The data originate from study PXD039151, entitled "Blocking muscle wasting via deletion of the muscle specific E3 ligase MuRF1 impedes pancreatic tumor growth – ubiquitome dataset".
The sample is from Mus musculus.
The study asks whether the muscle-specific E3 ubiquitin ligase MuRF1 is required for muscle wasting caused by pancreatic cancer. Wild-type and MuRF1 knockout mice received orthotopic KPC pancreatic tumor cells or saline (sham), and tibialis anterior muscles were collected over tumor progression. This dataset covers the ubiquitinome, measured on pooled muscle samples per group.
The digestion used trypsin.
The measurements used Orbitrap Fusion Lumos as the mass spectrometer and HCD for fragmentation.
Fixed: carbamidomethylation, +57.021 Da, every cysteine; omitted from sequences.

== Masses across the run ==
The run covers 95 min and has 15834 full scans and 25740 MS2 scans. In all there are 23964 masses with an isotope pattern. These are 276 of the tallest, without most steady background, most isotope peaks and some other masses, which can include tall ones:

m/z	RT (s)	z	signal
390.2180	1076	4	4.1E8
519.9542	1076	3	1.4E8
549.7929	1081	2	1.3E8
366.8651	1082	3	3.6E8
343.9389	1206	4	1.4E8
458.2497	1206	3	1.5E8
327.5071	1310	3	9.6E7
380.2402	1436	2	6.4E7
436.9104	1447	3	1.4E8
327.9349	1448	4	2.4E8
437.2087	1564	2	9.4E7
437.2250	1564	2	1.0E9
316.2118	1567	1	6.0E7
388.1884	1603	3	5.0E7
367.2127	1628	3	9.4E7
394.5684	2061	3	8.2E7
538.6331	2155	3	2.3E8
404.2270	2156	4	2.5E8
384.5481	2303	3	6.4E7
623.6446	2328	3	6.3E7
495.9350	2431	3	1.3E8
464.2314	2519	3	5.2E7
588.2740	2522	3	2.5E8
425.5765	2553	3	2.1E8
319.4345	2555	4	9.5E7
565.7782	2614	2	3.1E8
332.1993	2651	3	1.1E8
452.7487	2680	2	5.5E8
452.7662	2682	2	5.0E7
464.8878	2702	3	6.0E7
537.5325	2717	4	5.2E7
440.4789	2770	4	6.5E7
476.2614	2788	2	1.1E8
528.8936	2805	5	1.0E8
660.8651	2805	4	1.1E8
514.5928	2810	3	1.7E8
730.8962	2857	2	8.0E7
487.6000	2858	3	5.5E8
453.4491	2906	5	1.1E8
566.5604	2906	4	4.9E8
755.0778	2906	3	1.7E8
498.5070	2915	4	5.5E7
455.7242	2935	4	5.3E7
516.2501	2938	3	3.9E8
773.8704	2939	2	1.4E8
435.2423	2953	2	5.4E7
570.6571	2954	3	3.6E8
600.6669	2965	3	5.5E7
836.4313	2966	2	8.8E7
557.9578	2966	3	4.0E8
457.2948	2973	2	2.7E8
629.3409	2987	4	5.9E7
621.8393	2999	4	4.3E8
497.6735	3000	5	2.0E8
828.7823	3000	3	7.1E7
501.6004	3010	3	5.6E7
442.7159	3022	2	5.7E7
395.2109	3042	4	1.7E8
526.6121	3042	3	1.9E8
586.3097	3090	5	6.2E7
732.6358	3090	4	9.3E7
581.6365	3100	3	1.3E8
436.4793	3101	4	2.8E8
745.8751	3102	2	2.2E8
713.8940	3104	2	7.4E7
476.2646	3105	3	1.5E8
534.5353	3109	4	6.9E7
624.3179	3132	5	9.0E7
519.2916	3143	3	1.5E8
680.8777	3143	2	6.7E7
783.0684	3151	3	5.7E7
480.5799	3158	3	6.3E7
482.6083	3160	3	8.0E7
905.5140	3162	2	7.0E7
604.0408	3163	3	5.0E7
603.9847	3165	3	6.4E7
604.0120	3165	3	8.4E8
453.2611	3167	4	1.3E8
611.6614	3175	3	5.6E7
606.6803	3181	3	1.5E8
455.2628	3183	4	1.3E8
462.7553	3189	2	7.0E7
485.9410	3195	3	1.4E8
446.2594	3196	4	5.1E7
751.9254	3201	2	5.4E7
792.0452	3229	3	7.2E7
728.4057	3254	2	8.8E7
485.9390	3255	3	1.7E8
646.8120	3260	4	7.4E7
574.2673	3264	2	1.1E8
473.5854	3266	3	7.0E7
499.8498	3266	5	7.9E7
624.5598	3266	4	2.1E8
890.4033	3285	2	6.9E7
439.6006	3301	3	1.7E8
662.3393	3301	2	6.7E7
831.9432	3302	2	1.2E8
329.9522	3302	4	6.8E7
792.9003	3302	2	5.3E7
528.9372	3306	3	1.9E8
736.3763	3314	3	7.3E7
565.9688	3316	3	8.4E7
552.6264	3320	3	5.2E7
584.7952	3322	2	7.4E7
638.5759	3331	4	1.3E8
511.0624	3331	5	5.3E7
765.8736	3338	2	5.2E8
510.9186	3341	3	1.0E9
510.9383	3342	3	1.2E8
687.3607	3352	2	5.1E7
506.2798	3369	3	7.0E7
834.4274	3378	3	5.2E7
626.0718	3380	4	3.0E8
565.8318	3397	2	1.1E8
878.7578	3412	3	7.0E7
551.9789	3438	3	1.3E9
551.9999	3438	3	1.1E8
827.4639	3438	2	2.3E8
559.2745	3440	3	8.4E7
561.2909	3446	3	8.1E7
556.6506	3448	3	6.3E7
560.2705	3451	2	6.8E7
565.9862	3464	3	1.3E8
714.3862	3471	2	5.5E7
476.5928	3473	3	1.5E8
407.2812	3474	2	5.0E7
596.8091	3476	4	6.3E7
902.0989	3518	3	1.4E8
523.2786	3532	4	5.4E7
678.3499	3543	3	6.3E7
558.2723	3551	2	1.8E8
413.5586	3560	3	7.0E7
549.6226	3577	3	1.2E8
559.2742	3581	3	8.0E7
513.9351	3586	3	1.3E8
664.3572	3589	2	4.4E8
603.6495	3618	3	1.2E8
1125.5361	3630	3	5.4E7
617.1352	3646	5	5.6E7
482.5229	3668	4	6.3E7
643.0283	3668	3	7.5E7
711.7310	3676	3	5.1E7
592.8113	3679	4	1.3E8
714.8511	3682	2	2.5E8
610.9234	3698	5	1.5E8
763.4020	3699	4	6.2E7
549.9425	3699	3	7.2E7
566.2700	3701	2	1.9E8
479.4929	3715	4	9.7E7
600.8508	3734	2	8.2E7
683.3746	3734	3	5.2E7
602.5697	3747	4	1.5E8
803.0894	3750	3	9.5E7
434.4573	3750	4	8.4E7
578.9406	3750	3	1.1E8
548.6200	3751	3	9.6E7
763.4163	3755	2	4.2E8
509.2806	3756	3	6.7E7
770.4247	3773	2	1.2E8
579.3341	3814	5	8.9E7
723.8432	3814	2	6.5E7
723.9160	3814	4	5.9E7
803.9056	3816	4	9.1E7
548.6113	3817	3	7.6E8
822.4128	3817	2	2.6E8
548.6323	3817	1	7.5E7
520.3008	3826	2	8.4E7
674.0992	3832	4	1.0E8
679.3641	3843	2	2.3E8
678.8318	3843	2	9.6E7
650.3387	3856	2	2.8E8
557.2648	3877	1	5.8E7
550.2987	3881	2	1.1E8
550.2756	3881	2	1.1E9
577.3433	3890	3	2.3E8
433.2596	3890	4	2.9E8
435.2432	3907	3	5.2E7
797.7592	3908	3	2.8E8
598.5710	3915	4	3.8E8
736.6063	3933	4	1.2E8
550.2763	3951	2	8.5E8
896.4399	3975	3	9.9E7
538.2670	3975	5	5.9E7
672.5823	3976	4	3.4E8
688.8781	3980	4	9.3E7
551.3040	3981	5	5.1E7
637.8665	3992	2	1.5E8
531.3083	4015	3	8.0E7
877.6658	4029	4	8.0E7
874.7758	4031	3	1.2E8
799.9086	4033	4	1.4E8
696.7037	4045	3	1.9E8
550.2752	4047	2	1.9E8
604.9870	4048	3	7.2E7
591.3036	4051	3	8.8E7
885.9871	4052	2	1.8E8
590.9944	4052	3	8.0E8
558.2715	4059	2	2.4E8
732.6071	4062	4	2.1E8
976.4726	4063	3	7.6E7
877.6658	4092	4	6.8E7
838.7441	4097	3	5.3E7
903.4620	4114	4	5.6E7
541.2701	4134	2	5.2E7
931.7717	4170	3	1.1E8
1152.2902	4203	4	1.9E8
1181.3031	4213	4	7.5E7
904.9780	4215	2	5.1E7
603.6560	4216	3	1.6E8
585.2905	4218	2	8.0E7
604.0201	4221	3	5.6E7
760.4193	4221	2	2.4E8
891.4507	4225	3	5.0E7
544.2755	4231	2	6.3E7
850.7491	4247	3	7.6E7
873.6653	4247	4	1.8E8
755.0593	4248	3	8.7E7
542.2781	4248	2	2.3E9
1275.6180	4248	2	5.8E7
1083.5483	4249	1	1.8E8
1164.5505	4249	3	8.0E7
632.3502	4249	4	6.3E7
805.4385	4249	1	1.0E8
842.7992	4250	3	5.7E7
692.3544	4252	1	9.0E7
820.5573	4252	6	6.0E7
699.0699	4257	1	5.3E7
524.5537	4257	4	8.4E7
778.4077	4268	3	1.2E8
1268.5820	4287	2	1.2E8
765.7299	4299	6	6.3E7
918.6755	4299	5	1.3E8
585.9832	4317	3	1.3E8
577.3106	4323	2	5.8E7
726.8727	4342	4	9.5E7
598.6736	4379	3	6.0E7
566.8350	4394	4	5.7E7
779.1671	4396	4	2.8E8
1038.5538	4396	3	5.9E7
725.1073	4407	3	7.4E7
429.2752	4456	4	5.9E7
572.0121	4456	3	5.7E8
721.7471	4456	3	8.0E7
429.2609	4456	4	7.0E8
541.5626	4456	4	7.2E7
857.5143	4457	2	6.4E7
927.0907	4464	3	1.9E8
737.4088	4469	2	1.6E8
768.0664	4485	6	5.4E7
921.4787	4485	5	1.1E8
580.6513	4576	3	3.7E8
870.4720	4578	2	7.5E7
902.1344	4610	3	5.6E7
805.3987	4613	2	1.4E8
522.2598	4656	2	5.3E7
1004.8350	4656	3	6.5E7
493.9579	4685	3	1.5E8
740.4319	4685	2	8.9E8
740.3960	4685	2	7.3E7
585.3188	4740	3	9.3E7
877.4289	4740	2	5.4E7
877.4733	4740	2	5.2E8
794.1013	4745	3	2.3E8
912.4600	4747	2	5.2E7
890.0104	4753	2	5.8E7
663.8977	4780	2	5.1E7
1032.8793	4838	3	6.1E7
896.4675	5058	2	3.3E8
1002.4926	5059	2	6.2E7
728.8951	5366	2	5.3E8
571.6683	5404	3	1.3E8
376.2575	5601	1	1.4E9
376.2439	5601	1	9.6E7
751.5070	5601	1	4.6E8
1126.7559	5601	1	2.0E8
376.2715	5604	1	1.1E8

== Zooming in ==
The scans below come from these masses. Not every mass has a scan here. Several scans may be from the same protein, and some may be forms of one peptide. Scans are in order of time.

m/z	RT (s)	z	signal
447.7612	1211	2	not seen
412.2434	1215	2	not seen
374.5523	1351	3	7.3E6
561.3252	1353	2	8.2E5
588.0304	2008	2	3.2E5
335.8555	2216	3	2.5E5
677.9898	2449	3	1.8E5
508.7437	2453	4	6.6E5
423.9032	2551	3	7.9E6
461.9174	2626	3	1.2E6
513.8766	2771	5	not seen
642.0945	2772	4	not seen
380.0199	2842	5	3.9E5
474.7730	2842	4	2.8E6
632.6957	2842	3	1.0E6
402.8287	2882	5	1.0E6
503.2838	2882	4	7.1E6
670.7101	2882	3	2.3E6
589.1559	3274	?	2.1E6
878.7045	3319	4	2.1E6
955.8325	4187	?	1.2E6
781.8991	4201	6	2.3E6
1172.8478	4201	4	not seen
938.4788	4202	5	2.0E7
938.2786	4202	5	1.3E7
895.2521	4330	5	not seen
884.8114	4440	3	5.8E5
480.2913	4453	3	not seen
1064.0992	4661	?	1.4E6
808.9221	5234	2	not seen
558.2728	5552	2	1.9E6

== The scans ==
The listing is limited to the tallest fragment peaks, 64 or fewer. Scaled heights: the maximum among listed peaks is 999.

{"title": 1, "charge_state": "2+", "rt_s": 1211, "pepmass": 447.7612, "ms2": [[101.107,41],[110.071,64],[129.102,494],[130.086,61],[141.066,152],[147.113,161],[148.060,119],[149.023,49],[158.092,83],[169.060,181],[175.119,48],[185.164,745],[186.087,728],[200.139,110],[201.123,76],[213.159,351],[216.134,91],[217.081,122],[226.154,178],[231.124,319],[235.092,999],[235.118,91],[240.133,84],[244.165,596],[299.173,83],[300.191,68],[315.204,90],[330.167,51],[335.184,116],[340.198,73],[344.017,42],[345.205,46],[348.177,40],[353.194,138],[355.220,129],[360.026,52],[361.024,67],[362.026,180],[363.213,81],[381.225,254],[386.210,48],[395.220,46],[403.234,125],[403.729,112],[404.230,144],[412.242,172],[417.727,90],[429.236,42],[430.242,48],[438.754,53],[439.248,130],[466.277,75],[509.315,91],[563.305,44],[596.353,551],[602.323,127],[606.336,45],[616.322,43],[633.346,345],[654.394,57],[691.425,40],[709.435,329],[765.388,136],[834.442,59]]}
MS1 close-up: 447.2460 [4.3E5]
Fragment ions: 186.087 b2; 244.165 y2; 596.353 y5; 129.102 y1-H2O; 633.346 b6-H2O; 709.435 y6; 381.225 y3; 169.060 b2-NH3; 226.154 y2-H2O; 412.242 y7++; 147.113 y1; 353.194 internal SKH; 439.248 p-NH3++; 355.220 y6++; 403.234 y7-H2O++; 335.184 internal SKH-H2O; 403.729 y7-NH3++; 509.315 y4; 216.134 internal SK; 235.118 internal HP; 158.092 a2; 299.173 b3; 363.213 y3-H2O; 201.123 internal LS; 466.277 internal LSKH; 110.071 immonium H; 130.086 y1-NH3; 438.754 p-H2O++; 386.210 b4; 101.107 immonium K; 691.425 y6-H2O
Match: ANLSKHPK
Confidence in the match: 0.99
Protein: Creatine kinase M-type (Ckm, P07310)

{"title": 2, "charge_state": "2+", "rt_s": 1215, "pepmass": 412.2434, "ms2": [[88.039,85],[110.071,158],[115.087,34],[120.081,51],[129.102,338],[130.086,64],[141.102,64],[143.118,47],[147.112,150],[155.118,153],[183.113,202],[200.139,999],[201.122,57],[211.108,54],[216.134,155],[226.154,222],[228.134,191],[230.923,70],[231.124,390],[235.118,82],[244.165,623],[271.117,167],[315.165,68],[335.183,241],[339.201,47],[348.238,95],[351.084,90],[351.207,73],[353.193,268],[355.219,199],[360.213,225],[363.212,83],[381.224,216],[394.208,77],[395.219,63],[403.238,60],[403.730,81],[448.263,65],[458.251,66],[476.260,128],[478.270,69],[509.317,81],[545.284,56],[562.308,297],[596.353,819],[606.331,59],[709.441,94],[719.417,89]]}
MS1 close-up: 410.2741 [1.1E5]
Against scan 1, the neutral mass is about 71.04 Da lighter. Shared peaks include scan 1's y1, y2, y3, y4, y5, y6 and y6++. Moved by the same mass: that scan's b3 to 228.134 (b2 here).
Fragment ions: 200.139 a2; 596.353 y5; 244.165 y2; 129.102 y1-H2O; 562.308 b5-H2O; 353.193 internal SKH; 335.183 internal SKH-H2O; 226.154 y2-H2O; 381.224 y3; 183.113 internal LS-H2O; 355.219 y6++; 228.134 b2; 110.071 immonium H; 216.134 internal SK; 147.112 y1; 709.441 y6; 363.212 y3-H2O; 235.118 internal HP; 509.317 y4; 403.730 p-NH3++; 315.165 b3; 130.086 y1-NH3; 403.238 p-H2O++; 201.122 internal LS; 211.108 b2-NH3
Match: NLSKHPK
Confidence in the match: 0.99
Protein: Creatine kinase M-type (Ckm, P07310)

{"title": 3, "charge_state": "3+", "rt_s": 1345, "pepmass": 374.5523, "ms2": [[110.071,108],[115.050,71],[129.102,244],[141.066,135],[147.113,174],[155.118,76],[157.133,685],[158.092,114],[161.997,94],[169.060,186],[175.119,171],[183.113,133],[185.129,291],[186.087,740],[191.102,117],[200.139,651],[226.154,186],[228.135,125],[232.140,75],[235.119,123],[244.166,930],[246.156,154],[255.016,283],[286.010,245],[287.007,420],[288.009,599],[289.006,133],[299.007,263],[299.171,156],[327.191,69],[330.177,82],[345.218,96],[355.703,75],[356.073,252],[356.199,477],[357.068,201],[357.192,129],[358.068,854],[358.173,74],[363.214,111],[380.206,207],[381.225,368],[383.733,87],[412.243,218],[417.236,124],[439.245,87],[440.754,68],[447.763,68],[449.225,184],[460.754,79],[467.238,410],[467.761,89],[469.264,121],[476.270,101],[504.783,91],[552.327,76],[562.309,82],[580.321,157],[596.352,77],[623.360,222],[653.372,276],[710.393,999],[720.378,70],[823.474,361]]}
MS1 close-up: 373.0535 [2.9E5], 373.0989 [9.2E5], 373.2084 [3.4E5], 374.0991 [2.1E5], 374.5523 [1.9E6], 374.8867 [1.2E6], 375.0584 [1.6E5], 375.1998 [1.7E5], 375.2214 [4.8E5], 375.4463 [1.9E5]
Compared with scan 1, the neutral mass is about 227.13 Da heavier. Recurring here: scan 1's y1, y2 and y3. Shifted by that mass: scan 1's y5 to 823.474 (y6 here).
Fragment ions: 710.393 y5; 244.166 y2; 157.133 a2; 467.238 internal SK(+114.04)H; 381.225 y3; 823.474 y6; 185.129 b2; 129.102 y1-H2O; 623.360 y4; 412.243 y6++; 226.154 y2-H2O; 449.225 internal SK(+114.04)H-H2O; 147.113 y1; 580.321 internal LSK(+114.04)H; 299.171 b3; 469.264 y7++; 363.214 y3-H2O; 110.071 immonium H; 504.783 y8++; 460.754 y7-NH3++; 355.703 y5++
Match: LANLSK(+114.04)HPK
Confidence in the match: 0.99
Protein: Creatine kinase M-type (Ckm, P07310)

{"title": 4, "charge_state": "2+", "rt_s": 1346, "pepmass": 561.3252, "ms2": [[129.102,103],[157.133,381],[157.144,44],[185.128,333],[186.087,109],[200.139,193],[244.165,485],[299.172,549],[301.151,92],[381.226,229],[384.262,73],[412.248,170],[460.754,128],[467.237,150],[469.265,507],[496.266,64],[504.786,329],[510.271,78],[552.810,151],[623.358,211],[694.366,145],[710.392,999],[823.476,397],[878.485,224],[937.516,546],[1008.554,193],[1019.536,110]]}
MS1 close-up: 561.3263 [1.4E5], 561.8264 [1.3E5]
Same neutral mass as scan 3, at another charge and at about the same time. Recurring here: that scan's b3, y2, y3, y4, y5, y6, y7++ and y8++.
Fragment ions: 710.392 y5; 299.172 b3; 937.516 y7; 469.265 y7++; 244.165 y2; 823.476 y6; 157.133 a2; 185.128 b2; 504.786 y8++; 381.226 y3; 878.485 b7; 623.358 y4; 1008.554 y8; 412.248 b4; 552.810 p-NH3++; 467.237 internal SK(+114.04)H; 460.754 y7-NH3++; 186.087 internal AN; 129.102 y1-H2O; 384.262 a4; 496.266 y8-NH3++
Match: LANLSK(+114.04)HPK
Confidence in the match: 0.99
Protein: Creatine kinase M-type (Ckm, P07310)

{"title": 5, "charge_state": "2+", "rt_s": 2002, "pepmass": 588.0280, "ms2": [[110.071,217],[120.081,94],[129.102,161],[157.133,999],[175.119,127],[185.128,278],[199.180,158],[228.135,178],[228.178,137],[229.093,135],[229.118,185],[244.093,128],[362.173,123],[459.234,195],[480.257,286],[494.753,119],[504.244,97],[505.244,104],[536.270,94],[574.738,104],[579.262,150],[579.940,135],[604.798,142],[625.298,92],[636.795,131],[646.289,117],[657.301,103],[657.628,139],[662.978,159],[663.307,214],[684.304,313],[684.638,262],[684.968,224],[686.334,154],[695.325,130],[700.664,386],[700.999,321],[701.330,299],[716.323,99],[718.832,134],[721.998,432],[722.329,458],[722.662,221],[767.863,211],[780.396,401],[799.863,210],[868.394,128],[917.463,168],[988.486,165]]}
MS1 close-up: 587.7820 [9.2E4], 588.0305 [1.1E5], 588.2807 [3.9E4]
Fragment ions: none
Match: no peptide assigned

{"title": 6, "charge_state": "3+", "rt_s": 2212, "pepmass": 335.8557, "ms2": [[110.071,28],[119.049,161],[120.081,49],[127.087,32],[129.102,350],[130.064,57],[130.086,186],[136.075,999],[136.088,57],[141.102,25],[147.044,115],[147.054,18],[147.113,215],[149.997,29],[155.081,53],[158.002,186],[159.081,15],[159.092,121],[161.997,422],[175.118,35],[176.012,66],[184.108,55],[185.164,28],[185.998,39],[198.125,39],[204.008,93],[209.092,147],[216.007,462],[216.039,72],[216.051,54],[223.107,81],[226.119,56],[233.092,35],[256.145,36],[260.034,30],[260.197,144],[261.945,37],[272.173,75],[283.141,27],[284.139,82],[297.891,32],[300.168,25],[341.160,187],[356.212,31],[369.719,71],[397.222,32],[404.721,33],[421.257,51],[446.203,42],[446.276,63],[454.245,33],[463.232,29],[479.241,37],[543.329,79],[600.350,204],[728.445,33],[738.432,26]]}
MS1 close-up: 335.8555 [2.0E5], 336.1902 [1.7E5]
Fragment ions: 136.075 immonium Y; 129.102 y1-H2O; 147.113 y1; 600.350 y5; 341.160 internal GPW; 130.086 y1-NH3; 260.197 y2; 159.092 immonium W; 543.329 y4; 446.276 y3; 446.203 b4-NH3; 454.245 internal GPWL; 728.445 y6; 397.222 internal PWL; 356.212 y6-NH3++; 463.232 b4; 300.168 internal NKG
Match: YNKGPWLK
Confidence in the match: 0.99
Protein: NADH dehydrogenase [ubiquinone] 1 alpha subcomplex subunit 10, mitochondrial (Ndufa10, Q99LC3)

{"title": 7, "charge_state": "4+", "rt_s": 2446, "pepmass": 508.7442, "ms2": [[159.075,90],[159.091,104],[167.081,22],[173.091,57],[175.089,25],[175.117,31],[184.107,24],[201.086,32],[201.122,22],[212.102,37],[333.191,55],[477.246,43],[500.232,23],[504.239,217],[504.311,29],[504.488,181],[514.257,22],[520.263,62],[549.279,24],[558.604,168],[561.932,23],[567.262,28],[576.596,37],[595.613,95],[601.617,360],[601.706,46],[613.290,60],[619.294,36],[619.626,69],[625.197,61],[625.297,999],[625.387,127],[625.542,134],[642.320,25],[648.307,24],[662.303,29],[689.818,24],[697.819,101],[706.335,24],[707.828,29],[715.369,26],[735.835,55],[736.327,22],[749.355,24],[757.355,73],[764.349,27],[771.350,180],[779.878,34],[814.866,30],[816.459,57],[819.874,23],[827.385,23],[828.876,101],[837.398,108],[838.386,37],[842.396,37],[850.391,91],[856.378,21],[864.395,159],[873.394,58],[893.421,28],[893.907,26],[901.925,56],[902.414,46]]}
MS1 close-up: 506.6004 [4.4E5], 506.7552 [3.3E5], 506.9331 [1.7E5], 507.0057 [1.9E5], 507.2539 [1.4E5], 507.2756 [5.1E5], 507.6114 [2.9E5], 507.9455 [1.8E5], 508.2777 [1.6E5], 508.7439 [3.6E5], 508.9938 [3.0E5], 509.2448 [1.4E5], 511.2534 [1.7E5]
Fragment ions: 625.297 y14+++; 601.617 y13+++; 504.239 p-H2O++++; 504.488 p-NH3++++; 558.604 y12+++; 837.398 y12++; 159.091 immonium W; 828.876 y12-NH3++; 850.391 b14++; 159.075 b2; 520.263 y11+++; 173.091 internal TA; 901.925 y13++; 333.191 y2; 477.246 y10+++; 212.102 b3-H2O; 779.878 y11++; 201.086 internal AE; 893.421 y13-NH3++; 567.262 b14+++; 715.369 y10++
Match: GTAEDEERLEREHFWK
Confidence in the match: 0.90
Protein: Carnosine N-methyltransferase (Carnmt1, Q80UY1)

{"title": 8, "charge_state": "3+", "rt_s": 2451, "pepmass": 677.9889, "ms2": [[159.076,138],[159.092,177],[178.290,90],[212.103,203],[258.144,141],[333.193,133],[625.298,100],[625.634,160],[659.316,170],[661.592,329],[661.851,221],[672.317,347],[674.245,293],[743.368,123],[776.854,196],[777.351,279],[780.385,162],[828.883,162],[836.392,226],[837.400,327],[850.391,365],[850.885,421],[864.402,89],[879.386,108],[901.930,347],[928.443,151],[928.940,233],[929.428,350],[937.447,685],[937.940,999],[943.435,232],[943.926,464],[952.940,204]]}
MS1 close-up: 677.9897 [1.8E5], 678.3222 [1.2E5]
The same neutral mass as scan 7, at another charge and at about the same time. Recurring here: scan 7's b2, b14++, y2, y12++, y13++ and y14+++.
Fragment ions: 937.447 y14++; 850.885 b14++ 13C; 850.391 b14++; 672.317 p-NH3+++; 901.930 y13++; 837.400 y12++; 777.351 b13++ 13C; 928.940 y14-NH3++; 943.435 b15++; 212.103 b3-H2O; 776.854 b13++; 159.092 immonium W; 625.634 y14+++ 13C; 928.443 y14-H2O++; 159.076 b2; 333.193 y2; 625.298 y14+++
Match: GTAEDEERLEREHFWK
Confidence in the match: 0.90
Protein: Carnosine N-methyltransferase (Carnmt1, Q80UY1)

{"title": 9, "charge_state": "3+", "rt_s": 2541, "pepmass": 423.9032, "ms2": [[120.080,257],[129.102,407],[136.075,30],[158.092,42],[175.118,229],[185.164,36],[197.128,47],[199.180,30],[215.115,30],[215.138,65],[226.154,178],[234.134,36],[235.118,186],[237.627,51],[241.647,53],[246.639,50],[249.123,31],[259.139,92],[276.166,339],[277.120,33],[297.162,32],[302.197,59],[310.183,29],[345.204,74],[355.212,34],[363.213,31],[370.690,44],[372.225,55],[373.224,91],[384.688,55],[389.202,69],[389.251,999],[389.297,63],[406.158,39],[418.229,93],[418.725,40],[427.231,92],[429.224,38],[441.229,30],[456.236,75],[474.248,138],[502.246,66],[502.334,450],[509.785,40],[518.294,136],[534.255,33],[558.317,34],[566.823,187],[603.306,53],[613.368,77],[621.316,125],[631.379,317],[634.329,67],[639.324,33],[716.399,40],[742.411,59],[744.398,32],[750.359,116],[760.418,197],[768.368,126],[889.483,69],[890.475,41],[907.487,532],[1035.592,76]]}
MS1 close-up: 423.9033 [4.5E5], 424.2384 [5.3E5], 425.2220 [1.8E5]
Fragment ions: 389.251 y3; 907.487 y7; 502.334 y4; 276.166 y2; 631.379 y5; 120.080 immonium F; 175.118 y1; 760.418 y6; 566.823 y9++; 235.118 b2; 226.154 internal PK; 518.294 y8++; 768.368 b6; 621.316 b5-H2O; 750.359 b6-H2O; 418.229 p-NH3+++; 259.139 y2-NH3; 373.224 internal PKF; 613.368 y5-H2O; 1035.592 y8; 345.204 b3-H2O; 889.483 y7-H2O; 215.138 internal LT; 742.411 y6-H2O; 384.688 b6++; 372.225 y3-NH3; 246.639 b4-H2O++; 197.128 internal LT-H2O; 158.092 y1-NH3; 509.785 y8-NH3++; 406.158 internal FEE; 534.255 internal KFEE; 277.120 internal FE; 639.324 b5; 249.123 internal FE-CO; 363.213 b3; 441.229 b7++
Match: HPKFEEILTR
Confidence in the match: 0.99
Protein: Creatine kinase M-type (Ckm, P07310)

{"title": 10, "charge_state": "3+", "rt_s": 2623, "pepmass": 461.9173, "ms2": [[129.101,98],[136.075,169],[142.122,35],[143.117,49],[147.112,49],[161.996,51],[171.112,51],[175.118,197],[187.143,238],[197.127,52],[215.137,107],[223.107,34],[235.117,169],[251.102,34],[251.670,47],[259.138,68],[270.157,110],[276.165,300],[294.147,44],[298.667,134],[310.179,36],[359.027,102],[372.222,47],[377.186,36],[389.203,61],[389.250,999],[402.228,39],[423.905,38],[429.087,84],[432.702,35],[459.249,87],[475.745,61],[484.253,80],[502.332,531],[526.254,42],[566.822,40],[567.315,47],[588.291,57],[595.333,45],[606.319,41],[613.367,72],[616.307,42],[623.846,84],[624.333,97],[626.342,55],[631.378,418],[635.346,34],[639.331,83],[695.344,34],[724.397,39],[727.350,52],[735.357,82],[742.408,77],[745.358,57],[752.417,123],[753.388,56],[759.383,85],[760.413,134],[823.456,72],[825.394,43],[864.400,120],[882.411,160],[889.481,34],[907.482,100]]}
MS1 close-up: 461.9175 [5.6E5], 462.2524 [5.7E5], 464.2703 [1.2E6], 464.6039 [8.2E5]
Compared with scan 9, the neutral mass is about 114.04 Da heavier. The peaks in common include scan 9's b2, y1, y2, y3, y4, y5, y6 and y7. Moved by the same mass, divided by the ion's charge: that scan's b6 to 882.411, y9++ to 623.846.
Fragment ions: 389.250 y3; 502.332 y4; 631.378 y5; 276.165 y2; 187.143 internal LT-CO; 175.118 y1; 235.117 b2; 882.411 b6; 760.413 y6; 864.400 b6-H2O; 215.137 internal LT; 907.482 y7; 624.333 b4; 459.249 b3-H2O; 623.846 y9++; 735.357 b5-H2O; 742.408 y6-H2O; 613.367 y5-H2O; 259.138 y2-NH3; 197.127 internal LT-H2O; 251.670 y4++; 372.222 y3-NH3; 616.307 internal PK(+114.04)FE; 606.319 b4-H2O; 377.186 b5++; 432.702 b6-H2O++; 889.481 y7-H2O
Match: HPK(+114.04)FEEILTR
Confidence in the match: 0.99
Protein: Creatine kinase M-type (Ckm, P07310)

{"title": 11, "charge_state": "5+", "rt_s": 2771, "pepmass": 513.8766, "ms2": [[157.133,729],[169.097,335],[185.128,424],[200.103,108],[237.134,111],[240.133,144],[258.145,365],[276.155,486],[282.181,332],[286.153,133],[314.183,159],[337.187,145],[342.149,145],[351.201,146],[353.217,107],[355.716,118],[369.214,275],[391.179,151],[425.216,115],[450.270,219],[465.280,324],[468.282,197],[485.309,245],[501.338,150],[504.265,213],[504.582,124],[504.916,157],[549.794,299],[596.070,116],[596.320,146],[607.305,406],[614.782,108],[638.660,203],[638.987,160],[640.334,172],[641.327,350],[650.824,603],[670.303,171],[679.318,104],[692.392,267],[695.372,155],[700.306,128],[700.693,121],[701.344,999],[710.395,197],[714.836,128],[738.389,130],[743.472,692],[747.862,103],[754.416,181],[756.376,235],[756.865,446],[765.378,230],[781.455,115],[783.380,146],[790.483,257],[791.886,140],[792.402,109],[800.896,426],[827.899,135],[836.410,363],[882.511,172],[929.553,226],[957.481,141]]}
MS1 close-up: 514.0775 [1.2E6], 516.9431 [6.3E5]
Fragment ions: 701.344 y12++; 157.133 a2; 650.824 y11++; 276.155 y2; 756.865 y13-NH3++; 800.896 y14++; 185.128 b2; 607.305 y10++; 258.145 y2-H2O; 836.410 y15++; 641.327 y5; 169.097 internal AP; 282.181 b3; 549.794 y9++; 369.214 internal PALS; 756.376 y13-H2O++; 765.378 y13++; 504.265 y4; 638.660 y16+++; 468.282 internal PALSV; 754.416 y6; 882.511 y7; 314.183 internal K(+114.04)A; 391.179 y3; 240.133 internal APA; 957.481 y16++; 791.886 y14-H2O++; 827.899 y15-NH3++; 738.389 y19+++; 700.693 y18+++; 200.103 internal AQ; 353.217 b4
Match: LAPALSVK(+114.04)AAQTSDSEKIHLDEK
Confidence in the match: 0.99
Protein: Transaldolase (Taldo1, Q93092)

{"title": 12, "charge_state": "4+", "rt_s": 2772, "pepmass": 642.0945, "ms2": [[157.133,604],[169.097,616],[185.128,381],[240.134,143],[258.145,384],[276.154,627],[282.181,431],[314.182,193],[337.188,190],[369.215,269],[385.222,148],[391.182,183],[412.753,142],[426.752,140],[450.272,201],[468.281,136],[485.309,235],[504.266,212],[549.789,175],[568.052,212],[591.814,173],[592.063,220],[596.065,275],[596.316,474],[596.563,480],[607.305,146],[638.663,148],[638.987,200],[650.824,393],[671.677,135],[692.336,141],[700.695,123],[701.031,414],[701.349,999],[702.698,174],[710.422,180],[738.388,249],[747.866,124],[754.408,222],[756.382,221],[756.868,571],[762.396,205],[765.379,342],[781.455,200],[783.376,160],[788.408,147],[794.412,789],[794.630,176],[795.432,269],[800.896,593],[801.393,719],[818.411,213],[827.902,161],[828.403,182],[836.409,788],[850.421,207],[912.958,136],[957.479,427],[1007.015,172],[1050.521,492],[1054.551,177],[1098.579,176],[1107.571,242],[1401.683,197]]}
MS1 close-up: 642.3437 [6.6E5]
Same neutral mass as scan 11, in a different charge state and at about the same time. The peaks in common include scan 11's y12++, y13++, y14++, y15++, y16++, y16+++, y18+++ and y19+++.
Fragment ions: 701.349 y12++; 794.412 y21+++; 836.409 y15++; 801.393 y14++ 13C; 276.154 y2; 169.097 internal AP; 157.133 a2; 800.896 y14++; 756.868 y13-NH3++; 1050.521 y18++; 596.563 y21++++ 13C2; 596.316 y21++++ 13C; 282.181 b3; 957.479 y16++; 650.824 y11++; 258.145 y2-H2O; 185.128 b2; 765.379 y13++; 596.065 y21++++; 369.215 internal PALS; 738.388 y19+++; 754.408 y6; 504.266 y4; 1401.683 y12; 314.182 internal K(+114.04)A; 391.182 y3; 828.403 y15-NH3++ 13C; 710.422 internal PALSVK(+114.04); 1098.579 y9; 549.789 y9++; 1007.015 y17++; 827.902 y15-NH3++; 385.222 internal K(+114.04)AA; 638.663 y16+++; 607.305 y10++; 240.134 internal APA; 692.336 y12-H2O++; 468.281 internal PALSV; 671.677 y17+++; 700.695 y18+++
Match: LAPALSVK(+114.04)AAQTSDSEKIHLDEK
Confidence in the match: 0.99
Protein: Transaldolase (Taldo1, Q93092)

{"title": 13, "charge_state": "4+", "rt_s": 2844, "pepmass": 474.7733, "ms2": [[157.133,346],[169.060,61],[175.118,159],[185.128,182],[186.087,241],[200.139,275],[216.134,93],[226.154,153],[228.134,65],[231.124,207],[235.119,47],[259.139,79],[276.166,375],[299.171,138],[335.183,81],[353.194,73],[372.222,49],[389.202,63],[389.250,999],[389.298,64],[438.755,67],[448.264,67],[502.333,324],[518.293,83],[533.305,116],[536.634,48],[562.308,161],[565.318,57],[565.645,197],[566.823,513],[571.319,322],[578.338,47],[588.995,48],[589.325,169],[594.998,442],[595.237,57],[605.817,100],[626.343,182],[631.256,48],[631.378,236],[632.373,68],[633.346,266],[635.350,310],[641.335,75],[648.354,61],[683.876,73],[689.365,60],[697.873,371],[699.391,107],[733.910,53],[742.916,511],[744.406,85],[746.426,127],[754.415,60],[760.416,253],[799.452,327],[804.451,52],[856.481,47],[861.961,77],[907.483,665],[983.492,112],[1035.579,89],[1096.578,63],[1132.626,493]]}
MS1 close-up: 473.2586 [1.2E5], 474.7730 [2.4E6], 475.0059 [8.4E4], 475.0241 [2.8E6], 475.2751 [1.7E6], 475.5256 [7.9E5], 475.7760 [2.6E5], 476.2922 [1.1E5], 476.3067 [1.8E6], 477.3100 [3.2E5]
Relative to scan 9, this peptide measures about 626.38 Da heavier. The peaks in common include scan 9's y3, y4, y5, y6, y7, y8, y8++ and y9++. Moved by the same mass, divided by the ion's charge: that scan's b6++ to 697.873 (b12++ here), b7++ to 754.415 (b13++ here).
Fragment ions: 389.250 y3; 907.483 y7; 566.823 y9++; 742.916 y12++; 1132.626 y9; 594.998 y15+++; 276.166 y2; 697.873 b12++; 157.133 a2; 799.452 y13++; 502.333 y4; 571.319 y14+++; 635.350 y10++; 200.139 internal NL-CO; 633.346 b11++; 760.416 y6; 186.087 internal AN; 631.378 y5; 626.343 y10-H2O++; 185.128 b2; 175.118 y1; 226.154 internal PK; 299.171 b3; 746.426 b7-H2O; 533.305 y13+++; 699.391 y11++; 216.134 internal SK; 1035.579 y8; 518.293 y8++; 335.183 internal SKH-H2O; 259.139 y2-NH3; 353.194 internal SKH; 228.134 internal NL; 689.365 b12-NH3++; 754.415 b13++; 733.910 y12-H2O++; 372.222 y3-NH3; 856.481 y14++; 235.119 internal HP
Match: LANLSKHPKFEEILTR
Confidence in the match: 0.99
Protein: Creatine kinase M-type (Ckm, P07310)

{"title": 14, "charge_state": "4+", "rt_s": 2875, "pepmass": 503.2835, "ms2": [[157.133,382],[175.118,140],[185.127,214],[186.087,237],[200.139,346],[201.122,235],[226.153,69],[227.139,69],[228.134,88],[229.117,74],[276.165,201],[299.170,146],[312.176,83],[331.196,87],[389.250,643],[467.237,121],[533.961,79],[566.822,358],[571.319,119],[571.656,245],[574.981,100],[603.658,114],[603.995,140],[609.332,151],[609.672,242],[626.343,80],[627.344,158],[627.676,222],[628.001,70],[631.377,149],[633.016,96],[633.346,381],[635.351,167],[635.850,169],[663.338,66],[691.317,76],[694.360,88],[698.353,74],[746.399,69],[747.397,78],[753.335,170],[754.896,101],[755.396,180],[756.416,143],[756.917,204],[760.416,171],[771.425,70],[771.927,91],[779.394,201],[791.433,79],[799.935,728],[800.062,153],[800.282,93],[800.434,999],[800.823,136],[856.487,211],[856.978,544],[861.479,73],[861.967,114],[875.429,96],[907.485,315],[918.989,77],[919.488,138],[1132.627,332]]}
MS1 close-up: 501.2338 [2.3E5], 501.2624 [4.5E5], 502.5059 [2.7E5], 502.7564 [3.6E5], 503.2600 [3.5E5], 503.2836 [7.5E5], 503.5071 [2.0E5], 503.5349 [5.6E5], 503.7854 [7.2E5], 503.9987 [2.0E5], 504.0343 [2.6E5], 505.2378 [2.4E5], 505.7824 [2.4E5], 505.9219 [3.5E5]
Against scan 13, this peptide measures about 114.04 Da heavier. The peaks in common include scan 13's y2, y3, y5, y6, y7, y9, y9++ and y10++. Shifted by that mass, divided by the ion's charge: that scan's b12++ to 754.896, y11++ to 756.416, y12++ to 799.935, y13+++ to 571.319, y14+++ to 609.332.
Fragment ions: 800.434 y12++ 13C; 799.935 y12++; 389.250 y3; 157.133 a2; 566.822 y9++; 200.139 internal NL-CO; 1132.627 y9; 907.485 y7; 609.672 y14+++ 13C; 186.087 internal AN; 201.122 internal LS; 185.127 b2; 756.917 y11++ 13C; 276.165 y2; 755.396 b12++ 13C; 760.416 y6; 635.850 y10++ 13C; 635.351 y10++; 609.332 y14+++; 631.377 y5; 299.170 b3; 756.416 y11++; 175.118 y1; 467.237 internal SK(+114.04)H; 571.319 y13+++; 754.896 b12++; 633.016 y15+++; 228.134 internal NL; 626.343 y10-H2O++; 226.153 internal PK
Match: LANLSK(+114.04)HPKFEEILTR
Confidence in the match: 0.99
Protein: Creatine kinase M-type (Ckm, P07310)

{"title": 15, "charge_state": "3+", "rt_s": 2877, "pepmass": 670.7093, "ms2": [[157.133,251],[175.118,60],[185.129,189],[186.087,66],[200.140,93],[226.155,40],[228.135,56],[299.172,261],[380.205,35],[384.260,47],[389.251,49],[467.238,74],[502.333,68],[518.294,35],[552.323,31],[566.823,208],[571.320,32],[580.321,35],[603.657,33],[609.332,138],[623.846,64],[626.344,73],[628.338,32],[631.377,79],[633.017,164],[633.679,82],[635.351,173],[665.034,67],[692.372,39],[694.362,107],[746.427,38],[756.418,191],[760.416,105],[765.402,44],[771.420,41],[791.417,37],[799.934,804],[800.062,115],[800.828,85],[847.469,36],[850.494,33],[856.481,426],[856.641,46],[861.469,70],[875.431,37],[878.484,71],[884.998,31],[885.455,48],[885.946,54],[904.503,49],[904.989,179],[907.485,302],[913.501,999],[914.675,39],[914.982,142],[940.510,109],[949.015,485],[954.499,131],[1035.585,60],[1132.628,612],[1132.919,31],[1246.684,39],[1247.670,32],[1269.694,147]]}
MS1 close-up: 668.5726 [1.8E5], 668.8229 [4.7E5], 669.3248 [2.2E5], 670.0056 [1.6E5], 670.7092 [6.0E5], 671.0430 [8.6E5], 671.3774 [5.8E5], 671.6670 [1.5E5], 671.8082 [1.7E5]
The same neutral mass as scan 14, at another charge and at about the same time. Shared peaks include that scan's y9, y9++, y10++, y11++, y12++, y13+++, y14+++ and y15+++.
Fragment ions: 913.501 y14++; 799.934 y12++; 1132.628 y9; 949.015 y15++; 856.481 y13++; 907.485 y7; 299.172 b3; 157.133 a2; 566.823 y9++; 756.418 y11++; 185.129 b2; 904.989 y14-NH3++; 635.351 y10++; 633.017 y15+++; 1269.694 y10; 609.332 y14+++; 940.510 y15-NH3++; 760.416 y6; 200.140 internal NL-CO; 631.377 y5; 467.238 internal SK(+114.04)H; 626.344 y10-H2O++; 878.484 b7; 861.469 b7-NH3; 502.333 y4; 665.034 p-NH3+++; 186.087 internal AN; 1035.585 y8; 175.118 y1; 228.135 internal NL; 904.503 y14-H2O++; 389.251 y3; 226.155 internal PK; 791.417 y12-NH3++; 847.469 y13-H2O++; 380.205 internal K(+114.04)H; 518.294 y8++; 580.321 internal LSK(+114.04)H; 850.494 a7; 571.320 y13+++; 552.323 b9++
Match: LANLSK(+114.04)HPKFEEILTR
Confidence in the match: 0.99
Protein: Creatine kinase M-type (Ckm, P07310)

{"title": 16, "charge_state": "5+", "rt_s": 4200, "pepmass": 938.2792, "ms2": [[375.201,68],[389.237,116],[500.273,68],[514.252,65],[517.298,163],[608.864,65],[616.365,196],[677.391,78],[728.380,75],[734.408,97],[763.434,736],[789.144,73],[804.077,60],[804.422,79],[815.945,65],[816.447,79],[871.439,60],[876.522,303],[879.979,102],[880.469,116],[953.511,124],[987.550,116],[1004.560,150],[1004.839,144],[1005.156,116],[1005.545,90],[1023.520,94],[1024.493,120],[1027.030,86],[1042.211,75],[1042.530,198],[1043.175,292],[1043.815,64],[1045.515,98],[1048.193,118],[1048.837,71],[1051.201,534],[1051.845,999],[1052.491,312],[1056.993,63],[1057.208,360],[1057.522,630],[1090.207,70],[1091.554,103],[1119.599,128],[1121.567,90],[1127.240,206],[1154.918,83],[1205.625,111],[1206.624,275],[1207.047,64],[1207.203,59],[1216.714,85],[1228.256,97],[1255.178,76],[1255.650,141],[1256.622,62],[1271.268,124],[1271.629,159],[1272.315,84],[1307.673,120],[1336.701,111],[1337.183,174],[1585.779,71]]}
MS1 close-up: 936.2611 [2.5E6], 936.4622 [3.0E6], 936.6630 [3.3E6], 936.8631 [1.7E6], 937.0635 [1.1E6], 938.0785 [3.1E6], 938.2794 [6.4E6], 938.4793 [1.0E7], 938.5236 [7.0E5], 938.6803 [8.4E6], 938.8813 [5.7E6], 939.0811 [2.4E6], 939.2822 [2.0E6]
Fragment ions: 763.434 y6; 1057.208 b27+++; 876.522 y7; 1206.624 y10; 1127.240 b29+++; 616.365 y5; 517.298 y4; 1004.560 y8; 1119.599 y9; 953.511 b16++; 1307.673 y11; 987.550 y8-NH3; 389.237 y3; 1205.625 b20++; 1336.701 b22++; 1091.554 b18++; 879.979 b15++; 1228.256 b32+++; 734.408 b13++; 1023.520 b26+++; 1027.030 b17++; 1216.714 b11; 816.447 b14++ 13C; 677.391 b12++; 375.201 internal FVQ; 500.273 y4-NH3; 608.864 b11++; 514.252 internal PLTSD; 815.945 b14++; 804.077 b20+++
Match: SKRPPTHITVVHNYQFFELDVYHSDGTPLTSDQIFVQLEK at M+1
Confidence in the match: 0.99
Protein: Carnitine O-acetyltransferase (Crat, P47934)

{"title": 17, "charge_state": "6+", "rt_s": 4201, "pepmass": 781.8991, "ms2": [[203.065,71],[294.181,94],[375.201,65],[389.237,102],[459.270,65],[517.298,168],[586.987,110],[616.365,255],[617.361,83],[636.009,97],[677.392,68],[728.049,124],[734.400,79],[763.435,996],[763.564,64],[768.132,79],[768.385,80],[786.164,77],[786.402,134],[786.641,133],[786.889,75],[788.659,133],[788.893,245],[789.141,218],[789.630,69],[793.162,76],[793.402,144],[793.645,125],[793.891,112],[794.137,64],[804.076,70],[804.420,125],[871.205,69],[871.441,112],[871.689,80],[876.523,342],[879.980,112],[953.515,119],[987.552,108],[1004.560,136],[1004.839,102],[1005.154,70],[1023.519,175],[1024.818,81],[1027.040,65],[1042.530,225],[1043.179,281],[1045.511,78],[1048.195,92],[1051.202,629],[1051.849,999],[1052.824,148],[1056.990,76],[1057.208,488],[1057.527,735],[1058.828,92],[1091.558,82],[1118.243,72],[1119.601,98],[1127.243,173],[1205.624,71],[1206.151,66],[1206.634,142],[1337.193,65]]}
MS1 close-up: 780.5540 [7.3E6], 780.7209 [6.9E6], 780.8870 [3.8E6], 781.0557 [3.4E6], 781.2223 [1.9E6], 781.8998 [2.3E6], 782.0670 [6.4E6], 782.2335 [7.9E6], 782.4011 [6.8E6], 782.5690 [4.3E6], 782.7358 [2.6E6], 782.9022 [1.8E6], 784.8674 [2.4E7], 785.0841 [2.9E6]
Fragment ions: 763.435 y6; 1057.208 b27+++; 876.523 y7; 616.365 y5; 1023.519 b26+++; 1127.243 b29+++; 517.298 y4; 1206.634 y10; 1004.560 y8; 728.049 b18+++; 953.515 b16++; 879.980 b15++; 586.987 b15+++; 987.552 y8-NH3; 389.237 y3; 1119.601 y9; 636.009 b16+++; 1091.558 b18++; 734.400 b13++; 1205.624 b20++; 203.065 internal SD; 804.076 b20+++; 677.392 b12++; 375.201 internal FVQ; 1027.040 b17++; 459.270 b8++
Match: SKRPPTHITVVHNYQFFELDVYHSDGTPLTSDQIFVQLEK
Confidence in the match: 0.90
Protein: Carnitine O-acetyltransferase (Crat, P47934)

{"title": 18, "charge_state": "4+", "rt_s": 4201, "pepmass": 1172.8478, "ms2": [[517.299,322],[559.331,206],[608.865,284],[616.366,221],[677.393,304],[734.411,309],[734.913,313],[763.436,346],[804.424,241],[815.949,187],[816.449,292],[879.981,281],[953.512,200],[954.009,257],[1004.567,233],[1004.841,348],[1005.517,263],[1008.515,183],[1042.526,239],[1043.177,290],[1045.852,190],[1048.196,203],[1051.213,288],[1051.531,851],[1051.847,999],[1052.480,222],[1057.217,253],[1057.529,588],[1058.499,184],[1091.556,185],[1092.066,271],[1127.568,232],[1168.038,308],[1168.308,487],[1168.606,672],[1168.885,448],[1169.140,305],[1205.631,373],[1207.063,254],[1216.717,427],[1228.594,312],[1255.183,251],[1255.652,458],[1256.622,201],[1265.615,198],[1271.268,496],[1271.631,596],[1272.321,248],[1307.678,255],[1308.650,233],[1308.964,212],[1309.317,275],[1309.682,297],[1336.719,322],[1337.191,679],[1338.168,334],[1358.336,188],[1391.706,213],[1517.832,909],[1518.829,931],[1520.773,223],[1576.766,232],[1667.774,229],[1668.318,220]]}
Fragment ions: 1518.829 y13 13C; 1517.832 y13; 1216.717 b11; 1205.631 b20++; 763.436 y6; 517.299 y4; 734.913 b13++ 13C; 734.411 b13++; 677.393 b12++; 816.449 b14++ 13C; 608.865 b11++; 879.981 b15++; 1092.066 b18++ 13C; 954.009 b16++ 13C; 1307.678 y11; 1308.650 b34+++; 1004.567 y8; 1576.766 b27-NH3++; 616.366 y5; 559.331 b10++; 953.512 b16++; 815.949 b14++; 1091.556 b18++
Match: SKRPPTHITVVHNYQFFELDVYHSDGTPLTSDQIFVQLEK at M+2
Confidence in the match: 0.90
Protein: Carnitine O-acetyltransferase (Crat, P47934)

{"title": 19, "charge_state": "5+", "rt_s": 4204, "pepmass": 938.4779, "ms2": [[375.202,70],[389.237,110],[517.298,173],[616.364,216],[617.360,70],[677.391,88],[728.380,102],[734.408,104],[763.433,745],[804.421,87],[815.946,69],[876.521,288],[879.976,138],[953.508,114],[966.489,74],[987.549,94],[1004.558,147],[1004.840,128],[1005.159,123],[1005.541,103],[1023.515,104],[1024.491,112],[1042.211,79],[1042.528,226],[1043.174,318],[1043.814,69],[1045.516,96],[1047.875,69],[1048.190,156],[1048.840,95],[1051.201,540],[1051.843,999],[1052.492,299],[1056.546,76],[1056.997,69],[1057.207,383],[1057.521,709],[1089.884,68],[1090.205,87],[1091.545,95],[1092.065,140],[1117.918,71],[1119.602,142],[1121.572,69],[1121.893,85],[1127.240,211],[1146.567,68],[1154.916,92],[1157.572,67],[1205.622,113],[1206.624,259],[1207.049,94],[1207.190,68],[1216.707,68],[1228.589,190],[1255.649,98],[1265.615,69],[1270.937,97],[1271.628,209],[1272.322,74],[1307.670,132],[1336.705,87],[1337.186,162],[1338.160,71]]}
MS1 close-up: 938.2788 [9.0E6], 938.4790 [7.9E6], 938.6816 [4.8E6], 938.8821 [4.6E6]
Fragment ions: 763.433 y6; 1057.207 b27+++; 876.521 y7; 1206.624 y10; 616.364 y5; 1127.240 b29+++; 517.298 y4; 1004.558 y8; 1119.602 y9; 879.976 b15++; 1307.670 y11; 953.508 b16++; 1205.622 b20++; 389.237 y3; 1023.515 b26+++; 734.408 b13++; 1270.937 b33+++; 1091.545 b18++; 987.549 y8-NH3; 677.391 b12++; 1336.705 b22++; 375.202 internal FVQ; 815.946 b14++; 1216.707 b11; 1157.572 y29+++
Match: SKRPPTHITVVHNYQFFELDVYHSDGTPLTSDQIFVQLEK at M+2
Confidence in the match: 0.98
Protein: Carnitine O-acetyltransferase (Crat, P47934)

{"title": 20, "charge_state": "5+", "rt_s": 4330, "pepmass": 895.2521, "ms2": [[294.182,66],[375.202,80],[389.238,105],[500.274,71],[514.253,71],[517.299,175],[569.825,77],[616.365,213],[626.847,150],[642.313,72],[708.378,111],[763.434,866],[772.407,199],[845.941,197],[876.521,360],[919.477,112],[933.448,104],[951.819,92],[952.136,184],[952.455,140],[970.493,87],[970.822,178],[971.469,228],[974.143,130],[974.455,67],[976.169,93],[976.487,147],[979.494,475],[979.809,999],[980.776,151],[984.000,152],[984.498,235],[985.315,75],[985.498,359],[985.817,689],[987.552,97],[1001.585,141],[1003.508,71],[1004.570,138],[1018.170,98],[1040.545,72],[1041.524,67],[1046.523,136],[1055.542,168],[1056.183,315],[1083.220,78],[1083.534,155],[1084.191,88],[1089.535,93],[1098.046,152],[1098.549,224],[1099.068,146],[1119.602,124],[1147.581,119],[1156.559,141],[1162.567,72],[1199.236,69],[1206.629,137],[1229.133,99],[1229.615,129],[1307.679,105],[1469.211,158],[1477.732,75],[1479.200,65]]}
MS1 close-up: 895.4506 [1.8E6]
Fragment ions: 763.434 y6; 876.521 y7; 984.498 b16++ 13C; 1098.549 b18++ 13C; 616.365 y5; 772.407 b13++; 845.941 b14++; 517.299 y4; 1469.211 b25-NH3++; 984.000 b16++; 1098.046 b18++; 626.847 b11++; 1156.559 b30+++; 1001.585 b9; 1004.570 y8; 1206.629 y10; 1119.602 y9; 1147.581 b19++; 919.477 b15++; 708.378 b12++; 1307.679 y11; 389.238 y3; 1229.133 b20++; 987.552 y8-NH3; 1089.535 y19++; 375.202 internal FVQ; 569.825 b10++; 1040.545 b17++; 500.274 y4-NH3; 514.253 internal PLTSD; 1199.236 b31+++
Match: RPPTHITVVHNYQFFELDVYHSDGTPLTSDQIFVQLEK at M+1
Confidence in the match: 0.99
Protein: Carnitine O-acetyltransferase (Crat, P47934)

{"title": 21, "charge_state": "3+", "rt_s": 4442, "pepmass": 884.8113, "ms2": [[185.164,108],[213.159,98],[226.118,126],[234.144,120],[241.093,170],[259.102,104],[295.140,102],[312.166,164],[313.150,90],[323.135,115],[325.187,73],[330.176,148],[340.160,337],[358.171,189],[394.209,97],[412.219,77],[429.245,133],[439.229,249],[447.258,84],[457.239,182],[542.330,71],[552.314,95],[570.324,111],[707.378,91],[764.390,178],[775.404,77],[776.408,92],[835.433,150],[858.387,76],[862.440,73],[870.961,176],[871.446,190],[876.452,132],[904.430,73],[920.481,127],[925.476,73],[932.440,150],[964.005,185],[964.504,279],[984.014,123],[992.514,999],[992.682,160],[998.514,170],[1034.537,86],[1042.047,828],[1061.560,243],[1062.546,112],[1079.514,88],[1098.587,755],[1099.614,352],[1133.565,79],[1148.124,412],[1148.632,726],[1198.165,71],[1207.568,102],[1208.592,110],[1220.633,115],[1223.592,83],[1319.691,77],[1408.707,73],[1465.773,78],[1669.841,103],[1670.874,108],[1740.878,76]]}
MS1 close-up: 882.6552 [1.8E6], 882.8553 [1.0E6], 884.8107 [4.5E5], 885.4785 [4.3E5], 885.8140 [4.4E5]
Fragment ions: 992.514 y19++; 1042.047 y20++; 1098.587 y21++; 1148.632 y22++ 13C; 1148.124 y22++; 340.160 b5-H2O; 964.504 y9; 439.229 b6-H2O; 1061.560 y10; 358.171 b5; 964.005 y18++; 457.239 b6; 764.390 y7; 870.961 y16++; 241.093 b4-H2O; 835.433 y15++; 330.176 a5; 429.245 y4-H2O; 920.481 y17++; 984.014 y19-NH3++; 234.144 y2; 570.324 b7; 1670.874 b18-H2O; 185.164 internal VI-CO; 259.102 b4; 1669.841 y15; 213.159 internal VI; 552.314 b7-H2O; 707.378 y6; 447.258 y4; 1465.773 y13; 1740.878 y16; 862.440 y16-NH3++; 542.330 a7
Match: GGGSVVIVGSVAGFTRFPSLGPYNVSK
Confidence in the match: 0.99
Protein: Dehydrogenase/reductase SDR family member 4 (Dhrs4, Q99LB2)

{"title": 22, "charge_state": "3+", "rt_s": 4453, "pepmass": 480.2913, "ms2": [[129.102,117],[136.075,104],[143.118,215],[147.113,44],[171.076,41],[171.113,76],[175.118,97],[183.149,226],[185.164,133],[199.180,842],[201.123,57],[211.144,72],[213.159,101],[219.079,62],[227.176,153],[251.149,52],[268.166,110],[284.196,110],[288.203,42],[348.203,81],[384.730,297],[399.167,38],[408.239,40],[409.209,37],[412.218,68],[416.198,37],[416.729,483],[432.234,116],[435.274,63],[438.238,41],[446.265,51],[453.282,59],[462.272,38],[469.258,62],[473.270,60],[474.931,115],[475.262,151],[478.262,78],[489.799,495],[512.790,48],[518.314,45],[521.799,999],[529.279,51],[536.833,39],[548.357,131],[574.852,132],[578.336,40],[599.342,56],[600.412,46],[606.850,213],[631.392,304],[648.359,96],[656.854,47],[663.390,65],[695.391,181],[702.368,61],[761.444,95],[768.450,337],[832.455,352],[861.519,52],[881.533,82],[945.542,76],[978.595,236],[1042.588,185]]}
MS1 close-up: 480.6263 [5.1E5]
Fragment ions: 521.799 y8++; 199.180 a2; 489.799 y8-CH4SO++; 416.729 y6++; 832.455 y6; 768.450 y6-CH4SO; 631.392 y5-CH4SO; 384.730 y6-CH4SO++; 978.595 y8-CH4SO; 183.149 internal LP-CO; 143.118 internal IG-CO; 606.850 y10++; 1042.588 y8; 695.391 y5; 227.176 b2; 574.852 y10-CH4SO++; 548.357 y4; 268.166 internal GLP; 284.196 b3; 175.118 y1; 881.533 y7-CH4SO; 348.203 y5++; 171.113 internal IG; 945.542 y7; 211.144 internal LP; 663.390 y11++; 435.274 y3; 473.270 y7++; 251.149 internal IH; 446.265 b8++; 288.203 y2; 578.336 y9++
Match: LIGLPIHM(+15.99)LFLR
Confidence in the match: 0.99
Protein: Uncharacterized protein (2310061I04Rik, Q3UM69)

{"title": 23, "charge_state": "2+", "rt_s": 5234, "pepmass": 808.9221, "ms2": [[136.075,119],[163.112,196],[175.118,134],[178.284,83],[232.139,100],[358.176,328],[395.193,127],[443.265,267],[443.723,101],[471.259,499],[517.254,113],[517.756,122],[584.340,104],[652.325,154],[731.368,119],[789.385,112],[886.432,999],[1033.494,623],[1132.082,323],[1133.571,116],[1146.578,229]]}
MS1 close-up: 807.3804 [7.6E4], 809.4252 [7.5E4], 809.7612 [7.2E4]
Fragment ions: 886.432 y7; 1033.494 y8; 471.259 b4; 358.176 b3; 443.265 a4; 1146.578 y9; 652.325 y5; 175.118 y1; 395.193 y6++; 517.756 y8++ 13C; 517.254 y8++; 789.385 y6; 584.340 b5; 443.723 y7++; 232.139 y2
Match: (-17.03)-QVFLIFPHFCLGR
Confidence in the match: 0.99
Protein: ATP-binding cassette sub-family A member 7 (Abca7, Q91V24)

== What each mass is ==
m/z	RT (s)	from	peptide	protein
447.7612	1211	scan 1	ANLSKHPK	Ckm
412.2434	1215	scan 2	NLSKHPK	Ckm
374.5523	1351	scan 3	LANLSK(+114.04)HPK	Ckm
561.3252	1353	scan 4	LANLSK(+114.04)HPK	Ckm
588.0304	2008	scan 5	no label	-
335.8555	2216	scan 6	YNKGPWLK	Ndufa10
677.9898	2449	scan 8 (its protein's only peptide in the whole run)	GTAEDEERLEREHFWK	Carnmt1 (rests on one peptide)
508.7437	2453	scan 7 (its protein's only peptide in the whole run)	GTAEDEERLEREHFWK	Carnmt1 (rests on one peptide)
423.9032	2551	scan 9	HPKFEEILTR	Ckm
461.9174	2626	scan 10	HPK(+114.04)FEEILTR	Ckm
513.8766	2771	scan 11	LAPALSVK(+114.04)AAQTSDSEKIHLDEK	Taldo1
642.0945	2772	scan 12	LAPALSVK(+114.04)AAQTSDSEKIHLDEK	Taldo1
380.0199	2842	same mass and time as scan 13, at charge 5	LANLSKHPKFEEILTR	Ckm
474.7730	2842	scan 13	LANLSKHPKFEEILTR	Ckm
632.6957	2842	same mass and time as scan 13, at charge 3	LANLSKHPKFEEILTR	Ckm
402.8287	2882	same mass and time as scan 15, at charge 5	LANLSK(+114.04)HPKFEEILTR	Ckm
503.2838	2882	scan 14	LANLSK(+114.04)HPKFEEILTR	Ckm
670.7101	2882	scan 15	LANLSK(+114.04)HPKFEEILTR	Ckm
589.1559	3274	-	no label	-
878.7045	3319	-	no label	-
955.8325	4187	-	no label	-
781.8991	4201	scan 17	SKRPPTHITVVHNYQFFELDVYHSDGTPLTSDQIFVQLEK	Crat
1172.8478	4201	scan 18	SKRPPTHITVVHNYQFFELDVYHSDGTPLTSDQIFVQLEK at M+2	Crat
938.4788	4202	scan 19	SKRPPTHITVVHNYQFFELDVYHSDGTPLTSDQIFVQLEK at M+2	Crat
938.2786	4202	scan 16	SKRPPTHITVVHNYQFFELDVYHSDGTPLTSDQIFVQLEK at M+1	Crat
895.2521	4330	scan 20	RPPTHITVVHNYQFFELDVYHSDGTPLTSDQIFVQLEK at M+1	Crat
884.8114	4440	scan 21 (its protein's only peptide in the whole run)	GGGSVVIVGSVAGFTRFPSLGPYNVSK	Dhrs4 (rests on one peptide)
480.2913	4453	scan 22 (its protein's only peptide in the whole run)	LIGLPIHM(+15.99)LFLR	Uncharacterized protein (Q3UM69) (rests on one peptide)
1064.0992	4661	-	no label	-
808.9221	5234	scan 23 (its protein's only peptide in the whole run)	(-17.03)-QVFLIFPHFCLGR	Abca7 (rests on one peptide)
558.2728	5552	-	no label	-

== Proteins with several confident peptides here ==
- Scans 1, 2, 3, 4, 9, 10, 13, 14 and 15: 5 peptides of Creatine kinase M-type (Ckm, P07310). These scans cover residues 299-314 of its 381 residues.
- Scans 16, 17, 18, 19 and 20: 2 peptides of Carnitine O-acetyltransferase (Crat, P47934). These scans cover residues 196-235 of its 626 residues.